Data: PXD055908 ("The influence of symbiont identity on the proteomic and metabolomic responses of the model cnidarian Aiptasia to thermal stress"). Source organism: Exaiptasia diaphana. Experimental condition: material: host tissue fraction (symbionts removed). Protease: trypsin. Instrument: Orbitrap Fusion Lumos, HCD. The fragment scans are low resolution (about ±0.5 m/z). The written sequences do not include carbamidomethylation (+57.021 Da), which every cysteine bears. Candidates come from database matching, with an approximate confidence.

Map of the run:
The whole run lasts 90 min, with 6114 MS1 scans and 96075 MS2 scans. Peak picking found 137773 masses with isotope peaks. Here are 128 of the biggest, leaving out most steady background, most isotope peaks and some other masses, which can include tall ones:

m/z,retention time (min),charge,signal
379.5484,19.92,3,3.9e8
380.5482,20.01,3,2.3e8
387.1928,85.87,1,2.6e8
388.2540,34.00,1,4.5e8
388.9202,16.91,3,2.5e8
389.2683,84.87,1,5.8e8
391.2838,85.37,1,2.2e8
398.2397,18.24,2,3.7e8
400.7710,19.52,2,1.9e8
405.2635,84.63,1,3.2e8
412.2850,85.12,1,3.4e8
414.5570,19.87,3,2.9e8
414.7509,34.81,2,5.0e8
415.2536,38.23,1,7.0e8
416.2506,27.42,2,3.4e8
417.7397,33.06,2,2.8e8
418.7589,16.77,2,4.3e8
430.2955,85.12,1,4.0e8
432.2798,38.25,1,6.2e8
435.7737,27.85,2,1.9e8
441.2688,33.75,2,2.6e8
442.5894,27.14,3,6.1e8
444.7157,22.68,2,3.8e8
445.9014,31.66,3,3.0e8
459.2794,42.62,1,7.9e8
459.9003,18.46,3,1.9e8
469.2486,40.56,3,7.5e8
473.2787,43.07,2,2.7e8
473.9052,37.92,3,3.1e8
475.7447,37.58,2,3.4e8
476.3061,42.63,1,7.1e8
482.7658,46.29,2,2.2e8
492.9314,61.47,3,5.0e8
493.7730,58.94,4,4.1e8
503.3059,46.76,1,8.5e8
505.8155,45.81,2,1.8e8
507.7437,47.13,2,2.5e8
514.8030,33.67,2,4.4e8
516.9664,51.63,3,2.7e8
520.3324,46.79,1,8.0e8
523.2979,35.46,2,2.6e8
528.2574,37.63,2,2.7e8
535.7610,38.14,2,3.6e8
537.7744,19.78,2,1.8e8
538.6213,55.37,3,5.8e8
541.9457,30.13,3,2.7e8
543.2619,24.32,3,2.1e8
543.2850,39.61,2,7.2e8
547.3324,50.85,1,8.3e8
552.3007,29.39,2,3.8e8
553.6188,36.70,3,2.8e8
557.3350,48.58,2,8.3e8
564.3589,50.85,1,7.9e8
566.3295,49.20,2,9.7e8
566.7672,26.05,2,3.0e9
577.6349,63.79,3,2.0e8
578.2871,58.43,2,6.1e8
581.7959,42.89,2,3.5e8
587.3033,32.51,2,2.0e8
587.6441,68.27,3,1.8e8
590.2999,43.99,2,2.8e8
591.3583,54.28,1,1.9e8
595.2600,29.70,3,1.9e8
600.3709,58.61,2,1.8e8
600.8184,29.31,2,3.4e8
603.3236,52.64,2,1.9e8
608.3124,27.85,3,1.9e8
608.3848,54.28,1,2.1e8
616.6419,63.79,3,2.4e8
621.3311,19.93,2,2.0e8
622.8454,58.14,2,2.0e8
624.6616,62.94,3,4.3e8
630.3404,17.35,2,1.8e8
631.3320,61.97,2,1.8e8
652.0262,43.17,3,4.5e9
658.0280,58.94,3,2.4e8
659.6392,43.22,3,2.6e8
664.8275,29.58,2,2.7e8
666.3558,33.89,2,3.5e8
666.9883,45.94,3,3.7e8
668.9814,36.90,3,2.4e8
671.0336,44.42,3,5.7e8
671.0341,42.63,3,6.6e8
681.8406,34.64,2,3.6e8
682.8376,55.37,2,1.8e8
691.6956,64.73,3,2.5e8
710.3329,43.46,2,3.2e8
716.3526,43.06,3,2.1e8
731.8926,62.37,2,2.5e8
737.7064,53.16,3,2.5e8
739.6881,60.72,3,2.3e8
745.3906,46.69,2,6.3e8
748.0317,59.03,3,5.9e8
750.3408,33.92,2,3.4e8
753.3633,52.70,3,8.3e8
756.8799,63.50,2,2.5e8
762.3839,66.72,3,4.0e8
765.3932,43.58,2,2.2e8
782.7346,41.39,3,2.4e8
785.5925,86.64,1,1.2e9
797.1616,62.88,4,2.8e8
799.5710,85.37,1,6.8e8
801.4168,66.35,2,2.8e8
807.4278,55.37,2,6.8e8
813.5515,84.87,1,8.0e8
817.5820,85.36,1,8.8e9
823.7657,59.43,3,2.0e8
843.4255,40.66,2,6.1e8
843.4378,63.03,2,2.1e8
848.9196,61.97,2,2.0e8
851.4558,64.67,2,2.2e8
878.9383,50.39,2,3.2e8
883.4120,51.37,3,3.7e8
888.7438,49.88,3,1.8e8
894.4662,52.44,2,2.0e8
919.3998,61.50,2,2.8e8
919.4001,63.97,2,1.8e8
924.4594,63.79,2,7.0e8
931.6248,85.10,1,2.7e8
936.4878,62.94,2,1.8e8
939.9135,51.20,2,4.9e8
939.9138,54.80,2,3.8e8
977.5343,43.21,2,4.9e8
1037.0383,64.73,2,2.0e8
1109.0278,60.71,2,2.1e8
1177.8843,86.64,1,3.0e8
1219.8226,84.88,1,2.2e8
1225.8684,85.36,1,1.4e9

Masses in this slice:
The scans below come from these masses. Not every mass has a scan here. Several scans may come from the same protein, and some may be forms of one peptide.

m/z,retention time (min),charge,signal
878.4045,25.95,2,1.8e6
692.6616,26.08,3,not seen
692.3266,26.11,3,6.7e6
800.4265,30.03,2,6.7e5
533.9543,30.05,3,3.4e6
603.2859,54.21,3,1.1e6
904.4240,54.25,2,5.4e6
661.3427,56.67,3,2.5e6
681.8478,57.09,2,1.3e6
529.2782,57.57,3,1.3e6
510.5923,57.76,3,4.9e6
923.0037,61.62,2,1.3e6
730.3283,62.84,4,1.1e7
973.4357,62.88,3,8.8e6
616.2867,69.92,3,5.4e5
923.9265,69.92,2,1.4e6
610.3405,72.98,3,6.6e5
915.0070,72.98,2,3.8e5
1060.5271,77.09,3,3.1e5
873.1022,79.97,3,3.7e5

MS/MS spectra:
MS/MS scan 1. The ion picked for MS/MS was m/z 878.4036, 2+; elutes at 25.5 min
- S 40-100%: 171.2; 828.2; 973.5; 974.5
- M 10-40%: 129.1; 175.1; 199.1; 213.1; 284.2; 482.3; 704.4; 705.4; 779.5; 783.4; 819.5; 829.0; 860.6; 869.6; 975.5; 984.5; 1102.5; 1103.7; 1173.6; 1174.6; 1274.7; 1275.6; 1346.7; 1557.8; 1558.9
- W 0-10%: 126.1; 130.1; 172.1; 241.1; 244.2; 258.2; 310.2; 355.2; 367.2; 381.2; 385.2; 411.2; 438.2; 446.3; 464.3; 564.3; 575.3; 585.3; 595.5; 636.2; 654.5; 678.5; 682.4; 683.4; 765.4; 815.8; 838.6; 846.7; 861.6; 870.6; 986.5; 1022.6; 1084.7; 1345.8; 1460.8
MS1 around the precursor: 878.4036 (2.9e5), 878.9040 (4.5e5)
Peptide: TPPDATAEPGDEEAVTR (confidence 99%)
From: Guanine nucleotide-binding protein G(s) subunit alpha (A0A913XWL5)
Annotated peaks:
a2+: 171.2
y1+: 175.1
b2+: 199.1
y2-H2O+: 258.2
b4+: 411.2
y4+: 446.3
b5-H2O+: 464.3
b5+: 482.3
y5+: 575.3
b7-H2O+: 636.2
b7+: 654.5
y6+: 704.4
y6+ isotope: 705.4
b8-H2O+: 765.4
y15++: 779.5
b8+: 783.4
y7+: 819.5
y16++: 828.2
precursor-H2O++: 869.6
y9+: 973.5
y9+ isotope: 974.5
y10-H2O+: 1084.7
y10+: 1102.5
y10+ isotope: 1103.7
y11+: 1173.6
y11+ isotope: 1174.6
y12+: 1274.7
y12+ isotope: 1275.6
y13+: 1345.8
y14+: 1460.8
y15+: 1557.8
y15+ isotope: 1558.9

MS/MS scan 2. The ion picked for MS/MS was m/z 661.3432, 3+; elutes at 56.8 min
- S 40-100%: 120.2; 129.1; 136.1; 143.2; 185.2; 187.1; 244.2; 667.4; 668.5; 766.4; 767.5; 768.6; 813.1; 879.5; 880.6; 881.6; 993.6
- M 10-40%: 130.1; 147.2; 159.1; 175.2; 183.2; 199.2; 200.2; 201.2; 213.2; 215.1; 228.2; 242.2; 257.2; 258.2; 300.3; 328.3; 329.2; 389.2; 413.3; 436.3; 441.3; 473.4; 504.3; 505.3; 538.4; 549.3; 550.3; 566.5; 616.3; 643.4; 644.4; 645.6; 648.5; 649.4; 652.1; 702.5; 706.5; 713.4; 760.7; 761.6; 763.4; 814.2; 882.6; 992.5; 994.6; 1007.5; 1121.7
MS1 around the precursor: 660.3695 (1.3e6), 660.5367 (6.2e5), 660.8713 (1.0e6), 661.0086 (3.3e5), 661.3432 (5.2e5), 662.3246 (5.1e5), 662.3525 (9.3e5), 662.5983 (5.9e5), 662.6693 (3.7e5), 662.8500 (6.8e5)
Peptide: DAGIGYDASKNQIVIFGGR picked at isotope +1 (confidence 99%)
From: Cytochrome b561 domain-containing protein (A0A913YFM5)
Annotated peaks:
immonium F: 120.2
immonium Y: 136.1
a2+: 159.1
y1+: 175.2
b2+: 187.1
y2-NH3+: 215.1
b3+: 244.2
y4+: 436.3
y5+: 549.3
y10++: 566.5
y12++: 645.6
y6+: 648.5
b13++: 667.4
y7+: 761.6
b8+: 763.4
y15++: 813.1

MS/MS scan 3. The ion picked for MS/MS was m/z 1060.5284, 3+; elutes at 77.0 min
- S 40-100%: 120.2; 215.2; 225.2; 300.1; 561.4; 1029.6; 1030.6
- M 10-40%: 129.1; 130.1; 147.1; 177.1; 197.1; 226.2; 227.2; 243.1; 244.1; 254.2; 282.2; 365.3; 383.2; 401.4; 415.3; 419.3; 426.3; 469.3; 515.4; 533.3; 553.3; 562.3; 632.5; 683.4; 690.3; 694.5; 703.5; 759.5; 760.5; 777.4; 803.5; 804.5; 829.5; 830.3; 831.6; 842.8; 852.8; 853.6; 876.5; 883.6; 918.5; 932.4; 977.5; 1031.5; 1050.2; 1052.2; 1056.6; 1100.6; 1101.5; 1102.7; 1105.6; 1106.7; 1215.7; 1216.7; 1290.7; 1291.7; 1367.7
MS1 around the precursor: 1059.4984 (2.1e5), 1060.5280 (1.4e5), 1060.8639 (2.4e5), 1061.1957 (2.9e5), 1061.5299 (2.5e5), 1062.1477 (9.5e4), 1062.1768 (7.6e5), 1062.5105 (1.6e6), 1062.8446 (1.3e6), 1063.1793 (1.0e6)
Peptide: ELGFPGVEIGSHVNDWNLDAPELEPVFAK (confidence 90%)
From: 2-amino-3-carboxymuconate-6-semialdehyde decarboxylase (A0A913XMW4)
Annotated peaks:
immonium F: 120.2
y1-H2O+: 129.1
y1-NH3+: 130.1
y1+: 147.1
a2+: 215.2
b2-H2O+: 225.2
b2+: 243.1
b3-H2O+: 282.2
b3+: 300.1
y3+: 365.3
a4+: 419.3
y9++: 515.4
y5+: 561.4
y5+ isotope: 562.3
y6+: 690.3
y7+: 803.5
b8+: 829.5
y8+: 932.4
y9+: 1029.6
y9+ isotope: 1030.6
y10+: 1100.6
y10+ isotope: 1101.5
y11+: 1215.7
y11+ isotope: 1216.7

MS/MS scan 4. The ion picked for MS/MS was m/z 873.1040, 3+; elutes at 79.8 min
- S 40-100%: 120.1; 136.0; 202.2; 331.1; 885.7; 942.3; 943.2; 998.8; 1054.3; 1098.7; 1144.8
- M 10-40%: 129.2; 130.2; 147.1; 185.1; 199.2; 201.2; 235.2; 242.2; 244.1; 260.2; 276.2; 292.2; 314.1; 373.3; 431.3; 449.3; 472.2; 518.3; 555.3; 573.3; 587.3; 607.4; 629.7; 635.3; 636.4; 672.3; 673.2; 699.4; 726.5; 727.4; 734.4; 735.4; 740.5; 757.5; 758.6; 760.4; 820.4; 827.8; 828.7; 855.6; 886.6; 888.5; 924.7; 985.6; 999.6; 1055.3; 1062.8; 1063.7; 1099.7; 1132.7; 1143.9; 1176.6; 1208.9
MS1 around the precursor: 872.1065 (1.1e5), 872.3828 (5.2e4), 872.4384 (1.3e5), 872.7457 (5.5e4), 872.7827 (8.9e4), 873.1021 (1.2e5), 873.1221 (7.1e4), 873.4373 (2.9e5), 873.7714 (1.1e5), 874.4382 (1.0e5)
Peptide: SNEYQLIDCAQYFLDRVEIIK (confidence 99%)
From: Guanine nucleotide-binding protein G(s) subunit alpha (A0A913XWL5)
Annotated peaks:
immonium F: 120.1
y1-H2O+: 129.2
immonium Y: 136.0
y1+: 147.1
b2-NH3+: 185.1
b2+: 202.2
y2-H2O+: 242.2
y2+: 260.2
b3-NH3+: 314.1
b3+: 331.1
y3+: 373.3
b12-H2O++: 734.4
y6-NH3+: 740.5
y6+: 757.5
a7+: 820.4
y14++: 885.7
y15++: 942.3
y8+: 985.6
y16++: 998.8
y17++: 1062.8
y9+: 1132.7
y18++: 1143.9
y19++: 1208.9

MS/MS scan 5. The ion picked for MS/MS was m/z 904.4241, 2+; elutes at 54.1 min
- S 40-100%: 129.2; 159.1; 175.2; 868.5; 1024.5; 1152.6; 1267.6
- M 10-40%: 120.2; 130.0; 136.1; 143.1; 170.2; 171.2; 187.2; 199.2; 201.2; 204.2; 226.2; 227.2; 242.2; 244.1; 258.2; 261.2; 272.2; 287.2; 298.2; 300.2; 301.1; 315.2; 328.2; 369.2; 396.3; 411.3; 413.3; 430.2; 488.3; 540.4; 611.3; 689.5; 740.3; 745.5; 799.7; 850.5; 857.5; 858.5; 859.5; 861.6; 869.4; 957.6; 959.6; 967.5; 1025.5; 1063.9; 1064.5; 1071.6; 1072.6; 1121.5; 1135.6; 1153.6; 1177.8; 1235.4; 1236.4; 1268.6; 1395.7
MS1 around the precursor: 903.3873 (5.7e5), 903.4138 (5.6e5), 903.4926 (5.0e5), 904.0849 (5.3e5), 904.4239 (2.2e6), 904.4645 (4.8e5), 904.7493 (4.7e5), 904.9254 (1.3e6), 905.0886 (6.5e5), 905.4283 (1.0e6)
Peptide: ILWQDQGVQECFER (confidence 99%)
From: Guanine nucleotide-binding protein G(s) subunit alpha (A0A913XWL5)
Annotated peaks:
immonium F: 120.2
immonium W: 159.1
y1+: 175.2
a2+: 199.2
b2+: 227.2
y2-NH3+: 287.2
b3+: 413.3
y4+: 611.3
y5+: 740.3
y6-H2O+: 850.5
y6+: 868.5
y6+ isotope: 869.4
y7+: 967.5
y8+: 1024.5
y8+ isotope: 1025.5
y9-NH3+: 1135.6
y9+: 1152.6
y9+ isotope: 1153.6
y10+: 1267.6
y10+ isotope: 1268.6
y11+: 1395.7

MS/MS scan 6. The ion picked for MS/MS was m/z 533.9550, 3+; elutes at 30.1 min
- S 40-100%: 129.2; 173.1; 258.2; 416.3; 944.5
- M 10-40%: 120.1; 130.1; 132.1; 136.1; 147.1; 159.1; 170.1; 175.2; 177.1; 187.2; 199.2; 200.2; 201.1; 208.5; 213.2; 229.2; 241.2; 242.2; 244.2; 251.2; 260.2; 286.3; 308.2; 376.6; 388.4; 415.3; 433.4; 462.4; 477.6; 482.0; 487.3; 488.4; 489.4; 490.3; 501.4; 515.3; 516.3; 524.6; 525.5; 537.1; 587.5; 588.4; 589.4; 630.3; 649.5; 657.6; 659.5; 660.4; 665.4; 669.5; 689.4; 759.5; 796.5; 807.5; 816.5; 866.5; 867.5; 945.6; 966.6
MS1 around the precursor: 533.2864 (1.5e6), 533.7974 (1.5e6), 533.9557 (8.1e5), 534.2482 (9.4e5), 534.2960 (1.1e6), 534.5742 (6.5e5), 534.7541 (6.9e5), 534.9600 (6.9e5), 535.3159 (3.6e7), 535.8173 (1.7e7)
Peptide: WVELKPSTATAPSGR (confidence 99%)
From: Cytochrome b561 domain-containing protein (A0A913YFM5)
Annotated peaks:
immonium W: 159.1
y1+: 175.2
y5++: 244.2
a2+: 258.2
b2+: 286.3
b3+ or y9-H2O++: 415.3
y4+: 416.3
b8-H2O++: 462.4
y5+: 487.3
y11++: 537.1
y6+: 588.4
y7+: 659.5
y10+: 944.5
y10+ isotope: 945.6

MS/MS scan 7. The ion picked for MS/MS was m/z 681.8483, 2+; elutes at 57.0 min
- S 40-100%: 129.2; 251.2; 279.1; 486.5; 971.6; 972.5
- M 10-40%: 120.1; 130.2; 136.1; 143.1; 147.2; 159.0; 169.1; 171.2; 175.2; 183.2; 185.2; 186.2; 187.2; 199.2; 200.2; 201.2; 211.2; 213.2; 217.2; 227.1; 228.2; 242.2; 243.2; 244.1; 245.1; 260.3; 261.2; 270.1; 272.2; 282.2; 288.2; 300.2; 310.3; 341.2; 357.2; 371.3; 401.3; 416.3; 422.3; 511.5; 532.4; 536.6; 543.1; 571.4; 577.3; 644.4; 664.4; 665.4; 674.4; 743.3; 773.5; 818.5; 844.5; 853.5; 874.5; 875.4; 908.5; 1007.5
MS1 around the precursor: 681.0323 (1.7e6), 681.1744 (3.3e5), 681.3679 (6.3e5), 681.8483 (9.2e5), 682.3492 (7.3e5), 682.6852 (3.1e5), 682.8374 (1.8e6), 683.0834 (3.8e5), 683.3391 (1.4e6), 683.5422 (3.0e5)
Peptide: DYLPTEQDLLR (confidence 99%)
From: Guanine nucleotide-binding protein G(s) subunit alpha (A0A913XWL5)
Annotated peaks:
immonium Y: 136.1
y1+: 175.2
a2+: 251.2
b2-H2O+: 261.2
b2+: 279.1
y2+: 288.2
y3+: 401.3
y8++: 486.5
y5+: 644.4
y6+: 773.5
y7+: 874.5
y7+ isotope: 875.4
y8+: 971.6
y8+ isotope: 972.5

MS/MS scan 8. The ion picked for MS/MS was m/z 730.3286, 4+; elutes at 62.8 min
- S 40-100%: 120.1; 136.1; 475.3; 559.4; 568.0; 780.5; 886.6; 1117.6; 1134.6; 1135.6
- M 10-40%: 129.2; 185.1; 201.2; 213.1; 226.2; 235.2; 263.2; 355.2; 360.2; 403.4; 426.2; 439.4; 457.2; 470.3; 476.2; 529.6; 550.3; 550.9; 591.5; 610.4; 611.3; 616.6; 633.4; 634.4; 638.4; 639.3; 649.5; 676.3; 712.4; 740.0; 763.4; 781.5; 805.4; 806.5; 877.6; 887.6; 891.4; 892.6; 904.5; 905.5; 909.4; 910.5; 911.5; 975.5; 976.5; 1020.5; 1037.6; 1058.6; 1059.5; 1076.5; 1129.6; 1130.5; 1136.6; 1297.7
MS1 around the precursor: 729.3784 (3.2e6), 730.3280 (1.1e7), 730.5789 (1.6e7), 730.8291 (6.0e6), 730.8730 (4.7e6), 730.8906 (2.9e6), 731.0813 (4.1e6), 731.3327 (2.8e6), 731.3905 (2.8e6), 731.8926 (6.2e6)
Peptide: FDYIHEVATAPDFDYPQEFYDHAK (confidence 99%)
From: Guanine nucleotide-binding protein G(s) subunit alpha (A0A913XWL5)
Annotated peaks:
immonium F: 120.1
y1-H2O+: 129.2
immonium Y: 136.1
y2-NH3+: 201.2
a2+: 235.2
b2+: 263.2
y3+: 355.2
b6++: 403.4
b3+: 426.2
y4+: 470.3
y13+++: 559.4
y9++: 568.0
y14+++: 591.5
y5+: 633.4
y10++: 649.5
b5+: 676.3
y6-NH3+: 763.4
y6+: 780.5
y6+ isotope: 781.5
b6+: 805.4
b6+ isotope: 806.5
y14-H2O++: 877.6
y14++: 886.6
y7-H2O+: 891.4
b7+: 904.5
b7+ isotope: 905.5
y7+: 909.4
y7+ isotope: 910.5
b8+: 975.5
b8+ isotope: 976.5
y8-NH3+: 1020.5
y8+: 1037.6
b9-H2O+: 1058.6
b9-H2O+ isotope: 1059.5
b9+: 1076.5
b10-H2O+: 1129.6
b10-H2O+ isotope: 1130.5
y9+: 1134.6
y9+ isotope: 1135.6
y10+: 1297.7

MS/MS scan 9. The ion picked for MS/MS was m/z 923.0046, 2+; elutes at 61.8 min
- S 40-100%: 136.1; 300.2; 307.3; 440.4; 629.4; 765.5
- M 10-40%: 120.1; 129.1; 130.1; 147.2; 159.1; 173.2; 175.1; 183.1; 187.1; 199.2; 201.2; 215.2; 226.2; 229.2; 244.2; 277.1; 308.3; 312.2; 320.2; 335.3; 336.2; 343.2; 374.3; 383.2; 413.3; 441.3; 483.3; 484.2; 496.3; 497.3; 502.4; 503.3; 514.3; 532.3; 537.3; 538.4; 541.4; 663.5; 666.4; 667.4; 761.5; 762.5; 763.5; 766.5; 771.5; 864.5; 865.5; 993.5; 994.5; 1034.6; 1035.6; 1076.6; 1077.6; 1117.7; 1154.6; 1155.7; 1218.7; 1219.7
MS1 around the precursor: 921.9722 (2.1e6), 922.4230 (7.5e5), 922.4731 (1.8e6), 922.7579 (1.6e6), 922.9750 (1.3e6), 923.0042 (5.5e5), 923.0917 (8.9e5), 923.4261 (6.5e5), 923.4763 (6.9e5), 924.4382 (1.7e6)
Peptide: DAILTITGAM(ox)STLTPPVK (confidence 99%)
From: Guanine nucleotide-binding protein G(s) subunit alpha (A0A913XWL5)
Annotated peaks:
y1-H2O+: 129.1
y1+: 147.2
a2+: 159.1
b2+: 187.1
y2-NH3+: 229.2
b3+: 300.2
y3+: 343.2
b4+: 413.3
y4+: 440.4
y4+ isotope: 441.3
b5-H2O+: 496.3
b5+: 514.3
y5+: 541.4
y13++: 666.4
y17++: 865.5
y11+: 1117.7
y12+: 1218.7
y12+ isotope: 1219.7

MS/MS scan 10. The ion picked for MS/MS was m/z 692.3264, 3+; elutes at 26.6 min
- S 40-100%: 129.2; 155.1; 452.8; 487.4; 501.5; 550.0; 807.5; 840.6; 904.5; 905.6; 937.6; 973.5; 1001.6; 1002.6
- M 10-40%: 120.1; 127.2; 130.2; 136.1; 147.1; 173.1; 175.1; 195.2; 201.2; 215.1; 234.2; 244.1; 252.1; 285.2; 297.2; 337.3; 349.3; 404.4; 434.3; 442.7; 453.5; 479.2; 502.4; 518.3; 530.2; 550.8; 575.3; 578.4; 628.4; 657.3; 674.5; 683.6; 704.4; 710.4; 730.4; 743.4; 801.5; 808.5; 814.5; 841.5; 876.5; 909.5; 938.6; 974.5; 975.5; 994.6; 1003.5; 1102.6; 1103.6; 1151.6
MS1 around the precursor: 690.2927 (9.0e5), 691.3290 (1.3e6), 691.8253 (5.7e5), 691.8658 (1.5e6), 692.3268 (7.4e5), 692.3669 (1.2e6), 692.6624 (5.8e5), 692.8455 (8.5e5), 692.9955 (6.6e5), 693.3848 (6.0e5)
Compared with scan 1, this peptide measures about 319.16 Da heavier. Recurring here: scan 1's y1+, y5+ and y6+. Moved by the same mass: that scan's b2+ to 518.3 (b4+ here), b4+ to 730.4 (b6+ here), b5+ to 801.5 (b7+ here).
Peptide: YRTPPDATAEPGDEEAVTR (confidence 99%)
From: Guanine nucleotide-binding protein G(s) subunit alpha (A0A913XWL5)
Annotated peaks:
immonium Y: 136.1
y1+: 175.1
y9++ or b9++: 487.4
b4+: 518.3
y5+: 575.3
y11-H2O++: 578.4
y6+: 704.4
b6+: 730.4
b7+: 801.5
y8+: 876.5
y9+ or b9+: 973.5
y10+ or b10+: 1102.6

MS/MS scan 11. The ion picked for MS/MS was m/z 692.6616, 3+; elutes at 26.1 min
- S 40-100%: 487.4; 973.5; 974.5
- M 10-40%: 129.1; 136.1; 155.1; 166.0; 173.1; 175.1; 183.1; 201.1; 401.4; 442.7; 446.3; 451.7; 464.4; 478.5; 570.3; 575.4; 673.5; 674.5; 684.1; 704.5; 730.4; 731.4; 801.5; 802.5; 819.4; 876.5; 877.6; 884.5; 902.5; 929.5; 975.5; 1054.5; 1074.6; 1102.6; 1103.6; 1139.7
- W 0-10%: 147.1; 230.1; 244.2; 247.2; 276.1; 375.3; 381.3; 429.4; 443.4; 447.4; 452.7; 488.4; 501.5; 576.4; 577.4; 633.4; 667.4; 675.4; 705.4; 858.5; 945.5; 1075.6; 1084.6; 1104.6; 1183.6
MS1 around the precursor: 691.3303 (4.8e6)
Peptide: YRTPPDATAEPGDEEAVTR picked at isotope +1 (confidence 99%)
From: Guanine nucleotide-binding protein G(s) subunit alpha (A0A913XWL5)
Annotated peaks:
immonium Y: 136.1
y1+: 175.1
y2+: 276.1
y3+: 375.3
b7++: 401.4
y4-NH3+: 429.4
y4+: 446.3
b8++: 451.7
b9-H2O++ or y9-H2O++: 478.5
y9++ or b9++: 487.4
y5+: 575.4
y13++: 673.5
y6+: 704.5
y6+ isotope: 705.4
b6+: 730.4
b6+ isotope: 731.4
b7+: 801.5
y7+: 819.4
y8-H2O+: 858.5
y8+: 876.5
y8+ isotope: 877.6
b8-H2O+: 884.5
b8+: 902.5
y9+ or b9+: 973.5
b10-H2O+ or y10-H2O+: 1084.6
y10+ or b10+: 1102.6

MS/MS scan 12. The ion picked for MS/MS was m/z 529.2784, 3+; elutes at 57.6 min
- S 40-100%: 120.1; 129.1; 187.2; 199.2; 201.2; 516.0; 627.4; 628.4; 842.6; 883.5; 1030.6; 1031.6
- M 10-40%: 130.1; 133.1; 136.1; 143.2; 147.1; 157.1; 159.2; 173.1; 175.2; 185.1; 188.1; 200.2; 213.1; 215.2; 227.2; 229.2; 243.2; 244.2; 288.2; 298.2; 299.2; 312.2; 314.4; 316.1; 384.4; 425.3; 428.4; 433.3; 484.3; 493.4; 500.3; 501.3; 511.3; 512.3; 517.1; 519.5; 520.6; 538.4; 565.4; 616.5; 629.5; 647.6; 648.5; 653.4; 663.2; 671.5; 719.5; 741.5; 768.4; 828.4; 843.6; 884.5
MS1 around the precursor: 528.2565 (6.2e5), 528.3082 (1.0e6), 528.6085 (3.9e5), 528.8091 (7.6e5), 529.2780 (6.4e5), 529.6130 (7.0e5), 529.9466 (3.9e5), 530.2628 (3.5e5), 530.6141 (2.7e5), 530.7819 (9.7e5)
Peptide: LIETVFDDDLHLR (confidence 99%)
From: 2-amino-3-carboxymuconate-6-semialdehyde decarboxylase (A0A913XMW4)
Annotated peaks:
immonium F: 120.1
y1-H2O+: 157.1
y1+: 175.2
a2+: 199.2
y3++: 213.1
b2+: 227.2
y2+: 288.2
y3+: 425.3
y7-H2O++: 433.3
y8++: 516.0
y4+: 538.4
y9++: 565.4
y5+: 653.4
y11-H2O++: 671.5
y6+: 768.4
y7+: 883.5
y7+ isotope: 884.5
y8+: 1030.6
y8+ isotope: 1031.6

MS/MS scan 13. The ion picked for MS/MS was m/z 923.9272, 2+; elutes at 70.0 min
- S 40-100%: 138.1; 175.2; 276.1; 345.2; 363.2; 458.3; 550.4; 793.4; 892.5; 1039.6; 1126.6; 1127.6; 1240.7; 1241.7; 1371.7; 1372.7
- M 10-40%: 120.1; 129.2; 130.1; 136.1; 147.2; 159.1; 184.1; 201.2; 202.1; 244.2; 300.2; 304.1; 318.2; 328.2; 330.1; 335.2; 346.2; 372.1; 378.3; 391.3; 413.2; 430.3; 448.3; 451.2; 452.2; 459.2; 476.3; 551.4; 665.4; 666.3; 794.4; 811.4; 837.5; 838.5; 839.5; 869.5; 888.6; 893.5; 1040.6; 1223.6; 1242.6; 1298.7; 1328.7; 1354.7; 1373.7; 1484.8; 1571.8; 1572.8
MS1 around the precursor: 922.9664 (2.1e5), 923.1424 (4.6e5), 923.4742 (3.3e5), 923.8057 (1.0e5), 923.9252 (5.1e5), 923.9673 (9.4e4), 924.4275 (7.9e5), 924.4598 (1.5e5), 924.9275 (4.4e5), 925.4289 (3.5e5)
Peptide: GGSGFLDDTWTFDLTSK (confidence 90%)
From: Cytochrome b561 domain-containing protein (A0A913YFM5)
Annotated peaks:
immonium F: 120.1
y1-H2O+: 129.2
y1+: 147.2
immonium W: 159.1
b3-H2O+: 184.1
b3+: 202.1
y3-NH3+: 318.2
y3+: 335.2
a5+: 378.3
y4-H2O+: 430.3
y4+: 448.3
y7+: 811.4
y11+: 1328.7
y13-NH3+: 1571.8
y13-NH3+ isotope: 1572.8

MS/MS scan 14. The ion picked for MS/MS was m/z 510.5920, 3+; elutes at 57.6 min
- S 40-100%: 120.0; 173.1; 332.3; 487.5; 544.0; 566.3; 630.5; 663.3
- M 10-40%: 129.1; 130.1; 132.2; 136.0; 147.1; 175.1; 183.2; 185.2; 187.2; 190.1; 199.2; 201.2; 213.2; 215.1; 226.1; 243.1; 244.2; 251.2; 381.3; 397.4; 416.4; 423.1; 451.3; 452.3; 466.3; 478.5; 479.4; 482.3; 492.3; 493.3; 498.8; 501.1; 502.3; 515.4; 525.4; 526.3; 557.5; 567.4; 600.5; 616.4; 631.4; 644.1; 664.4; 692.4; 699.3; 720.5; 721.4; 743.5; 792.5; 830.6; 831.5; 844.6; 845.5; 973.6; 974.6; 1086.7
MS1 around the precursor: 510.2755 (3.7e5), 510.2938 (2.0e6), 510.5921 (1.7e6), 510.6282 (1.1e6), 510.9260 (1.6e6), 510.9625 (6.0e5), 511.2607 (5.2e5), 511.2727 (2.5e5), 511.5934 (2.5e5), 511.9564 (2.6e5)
Peptide: SLIKDYFPDFER (confidence 95%)
From: Guanine nucleotide-binding protein G(s) subunit alpha (A0A913XWL5)
Annotated peaks:
immonium F: 120.0
immonium Y: 136.0
a2+: 173.1
y1+: 175.1
b2-H2O+: 183.2
b2+: 201.2
y3++: 226.1
y5++: 332.3
y3+: 451.3
y7++: 487.5
b5+: 557.5
y4+: 566.3
y4+ isotope: 567.4
y5+: 663.3
y5+ isotope: 664.4
b6+: 720.5
b6+ isotope: 721.4
y7+: 973.6
y7+ isotope: 974.6

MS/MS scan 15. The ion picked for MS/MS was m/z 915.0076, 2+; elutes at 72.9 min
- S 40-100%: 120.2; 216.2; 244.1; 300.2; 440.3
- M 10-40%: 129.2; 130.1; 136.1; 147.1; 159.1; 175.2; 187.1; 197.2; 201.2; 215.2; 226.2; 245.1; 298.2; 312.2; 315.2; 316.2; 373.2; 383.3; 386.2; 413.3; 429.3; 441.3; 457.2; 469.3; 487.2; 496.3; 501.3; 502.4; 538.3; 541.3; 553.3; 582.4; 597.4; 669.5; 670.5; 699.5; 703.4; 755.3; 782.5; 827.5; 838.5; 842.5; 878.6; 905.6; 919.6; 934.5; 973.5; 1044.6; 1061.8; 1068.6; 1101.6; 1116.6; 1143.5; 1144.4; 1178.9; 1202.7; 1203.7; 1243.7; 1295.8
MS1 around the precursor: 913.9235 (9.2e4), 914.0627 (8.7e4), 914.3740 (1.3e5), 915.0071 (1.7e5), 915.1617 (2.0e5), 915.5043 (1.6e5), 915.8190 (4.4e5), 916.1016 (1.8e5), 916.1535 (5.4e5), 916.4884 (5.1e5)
Against scan 9, this peptide measures about 15.99 Da lighter. The peaks in common include that scan's b2+, b3+, b4+, y1+, y4+ and y5+. Shifted by that mass: that scan's y11+ to 1101.6, y12+ to 1202.7.
Peptide: DAILTITGAMSTLTPPVK (confidence 98%)
From: Guanine nucleotide-binding protein G(s) subunit alpha (A0A913XWL5)
Annotated peaks:
y1-H2O+: 129.2
y1+: 147.1
a2+: 159.1
b2+: 187.1
b3+: 300.2
b4+: 413.3
y4+: 440.3
y4+ isotope: 441.3
b5-H2O+: 496.3
y5+: 541.3
y7+: 755.3
b9-H2O+: 838.5
y8+: 842.5
y9+: 973.5
y10+: 1044.6
y11+: 1101.6
y12+: 1202.7
y12+ isotope: 1203.7

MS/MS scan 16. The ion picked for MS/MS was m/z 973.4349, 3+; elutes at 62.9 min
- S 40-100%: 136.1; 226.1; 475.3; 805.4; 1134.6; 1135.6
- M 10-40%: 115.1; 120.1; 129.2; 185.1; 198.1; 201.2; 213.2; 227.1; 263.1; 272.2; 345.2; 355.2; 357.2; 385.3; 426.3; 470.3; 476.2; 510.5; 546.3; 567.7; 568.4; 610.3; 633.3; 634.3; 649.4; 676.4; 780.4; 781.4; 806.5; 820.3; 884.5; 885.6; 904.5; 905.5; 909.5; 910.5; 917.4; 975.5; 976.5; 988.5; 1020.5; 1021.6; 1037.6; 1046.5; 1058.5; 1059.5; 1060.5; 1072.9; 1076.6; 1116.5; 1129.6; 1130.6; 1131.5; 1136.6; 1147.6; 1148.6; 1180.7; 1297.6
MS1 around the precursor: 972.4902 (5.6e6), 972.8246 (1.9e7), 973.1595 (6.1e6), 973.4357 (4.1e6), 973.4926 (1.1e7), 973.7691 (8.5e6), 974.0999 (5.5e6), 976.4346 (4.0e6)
The same neutral mass as scan 8, at another charge and at about the same time. The peaks in common include that scan's y3+, y4+, y5+, y7+, y8+, y9+, y10+ and y10++.
Peptide: FDYIHEVATAPDFDYPQEFYDHAK (confidence 99%)
From: Guanine nucleotide-binding protein G(s) subunit alpha (A0A913XWL5)
Annotated peaks:
immonium F: 120.1
y1-H2O+: 129.2
immonium Y: 136.1
y2-NH3+: 201.2
b2+: 263.1
y3+: 355.2
b3+: 426.3
y4+: 470.3
y5+: 633.3
y10++: 649.4
b5+: 676.4
y6+ or y12++: 780.4
b6+: 805.4
b6+ isotope: 806.5
b7+: 904.5
b7+ isotope: 905.5
y7+: 909.5
y7+ isotope: 910.5
b8+: 975.5
b8+ isotope: 976.5
y8+: 1037.6
b9-H2O+: 1058.5
b9-H2O+ isotope: 1059.5
b9+: 1076.6
b10-H2O+: 1129.6
b10-H2O+ isotope: 1130.6
y9+: 1134.6
y9+ isotope: 1135.6
b10+: 1147.6
b10+ isotope: 1148.6
y10+: 1297.6

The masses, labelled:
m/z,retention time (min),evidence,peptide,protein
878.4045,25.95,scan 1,TPPDATAEPGDEEAVTR,Guanine nucleotide-binding protein G(s) subunit alpha (A0A913XWL5)
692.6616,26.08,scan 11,YRTPPDATAEPGDEEAVTR picked at isotope +1,Guanine nucleotide-binding protein G(s) subunit alpha (A0A913XWL5)
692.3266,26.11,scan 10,YRTPPDATAEPGDEEAVTR,Guanine nucleotide-binding protein G(s) subunit alpha (A0A913XWL5)
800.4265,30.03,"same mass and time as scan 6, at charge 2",WVELKPSTATAPSGR,Cytochrome b561 domain-containing protein (A0A913YFM5)
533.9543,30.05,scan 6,WVELKPSTATAPSGR,Cytochrome b561 domain-containing protein (A0A913YFM5)
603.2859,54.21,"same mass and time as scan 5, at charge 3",ILWQDQGVQECFER,Guanine nucleotide-binding protein G(s) subunit alpha (A0A913XWL5)
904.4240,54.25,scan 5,ILWQDQGVQECFER,Guanine nucleotide-binding protein G(s) subunit alpha (A0A913XWL5)
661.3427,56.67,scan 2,DAGIGYDASKNQIVIFGGR picked at isotope +1,Cytochrome b561 domain-containing protein (A0A913YFM5)
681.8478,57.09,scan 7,DYLPTEQDLLR,Guanine nucleotide-binding protein G(s) subunit alpha (A0A913XWL5)
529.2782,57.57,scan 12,LIETVFDDDLHLR,2-amino-3-carboxymuconate-6-semialdehyde decarboxylase (A0A913XMW4)
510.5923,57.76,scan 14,SLIKDYFPDFER,Guanine nucleotide-binding protein G(s) subunit alpha (A0A913XWL5)
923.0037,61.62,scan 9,DAILTITGAM(ox)STLTPPVK,Guanine nucleotide-binding protein G(s) subunit alpha (A0A913XWL5)
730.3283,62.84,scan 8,FDYIHEVATAPDFDYPQEFYDHAK,Guanine nucleotide-binding protein G(s) subunit alpha (A0A913XWL5)
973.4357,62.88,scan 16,FDYIHEVATAPDFDYPQEFYDHAK,Guanine nucleotide-binding protein G(s) subunit alpha (A0A913XWL5)
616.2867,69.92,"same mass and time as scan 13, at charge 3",GGSGFLDDTWTFDLTSK,Cytochrome b561 domain-containing protein (A0A913YFM5)
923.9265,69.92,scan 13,GGSGFLDDTWTFDLTSK,Cytochrome b561 domain-containing protein (A0A913YFM5)
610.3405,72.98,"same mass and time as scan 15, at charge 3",DAILTITGAMSTLTPPVK,Guanine nucleotide-binding protein G(s) subunit alpha (A0A913XWL5)
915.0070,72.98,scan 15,DAILTITGAMSTLTPPVK,Guanine nucleotide-binding protein G(s) subunit alpha (A0A913XWL5)
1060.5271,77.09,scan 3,ELGFPGVEIGSHVNDWNLDAPELEPVFAK,2-amino-3-carboxymuconate-6-semialdehyde decarboxylase (A0A913XMW4)
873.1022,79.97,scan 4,SNEYQLIDCAQYFLDRVEIIK,Guanine nucleotide-binding protein G(s) subunit alpha (A0A913XWL5)

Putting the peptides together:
- Scans 1, 4, 5, 7, 8, 9, 10, 11, 14, 15 and 16: 8 peptides of Guanine nucleotide-binding protein G(s) subunit alpha (A0A913XWL5). These scans cover residues 83-100, 110-168, 171-181 and 288-318 of its 376 residues.
- Scans 2, 6 and 13: 3 peptides of Cytochrome b561 domain-containing protein (A0A913YFM5). These scans cover residues 580-594 and 596-631 of its 1111 residues.
- Scans 3 and 12: 2 peptides of 2-amino-3-carboxymuconate-6-semialdehyde decarboxylase (A0A913XMW4). These scans cover residues 137-165 and 306-318 of its 342 residues.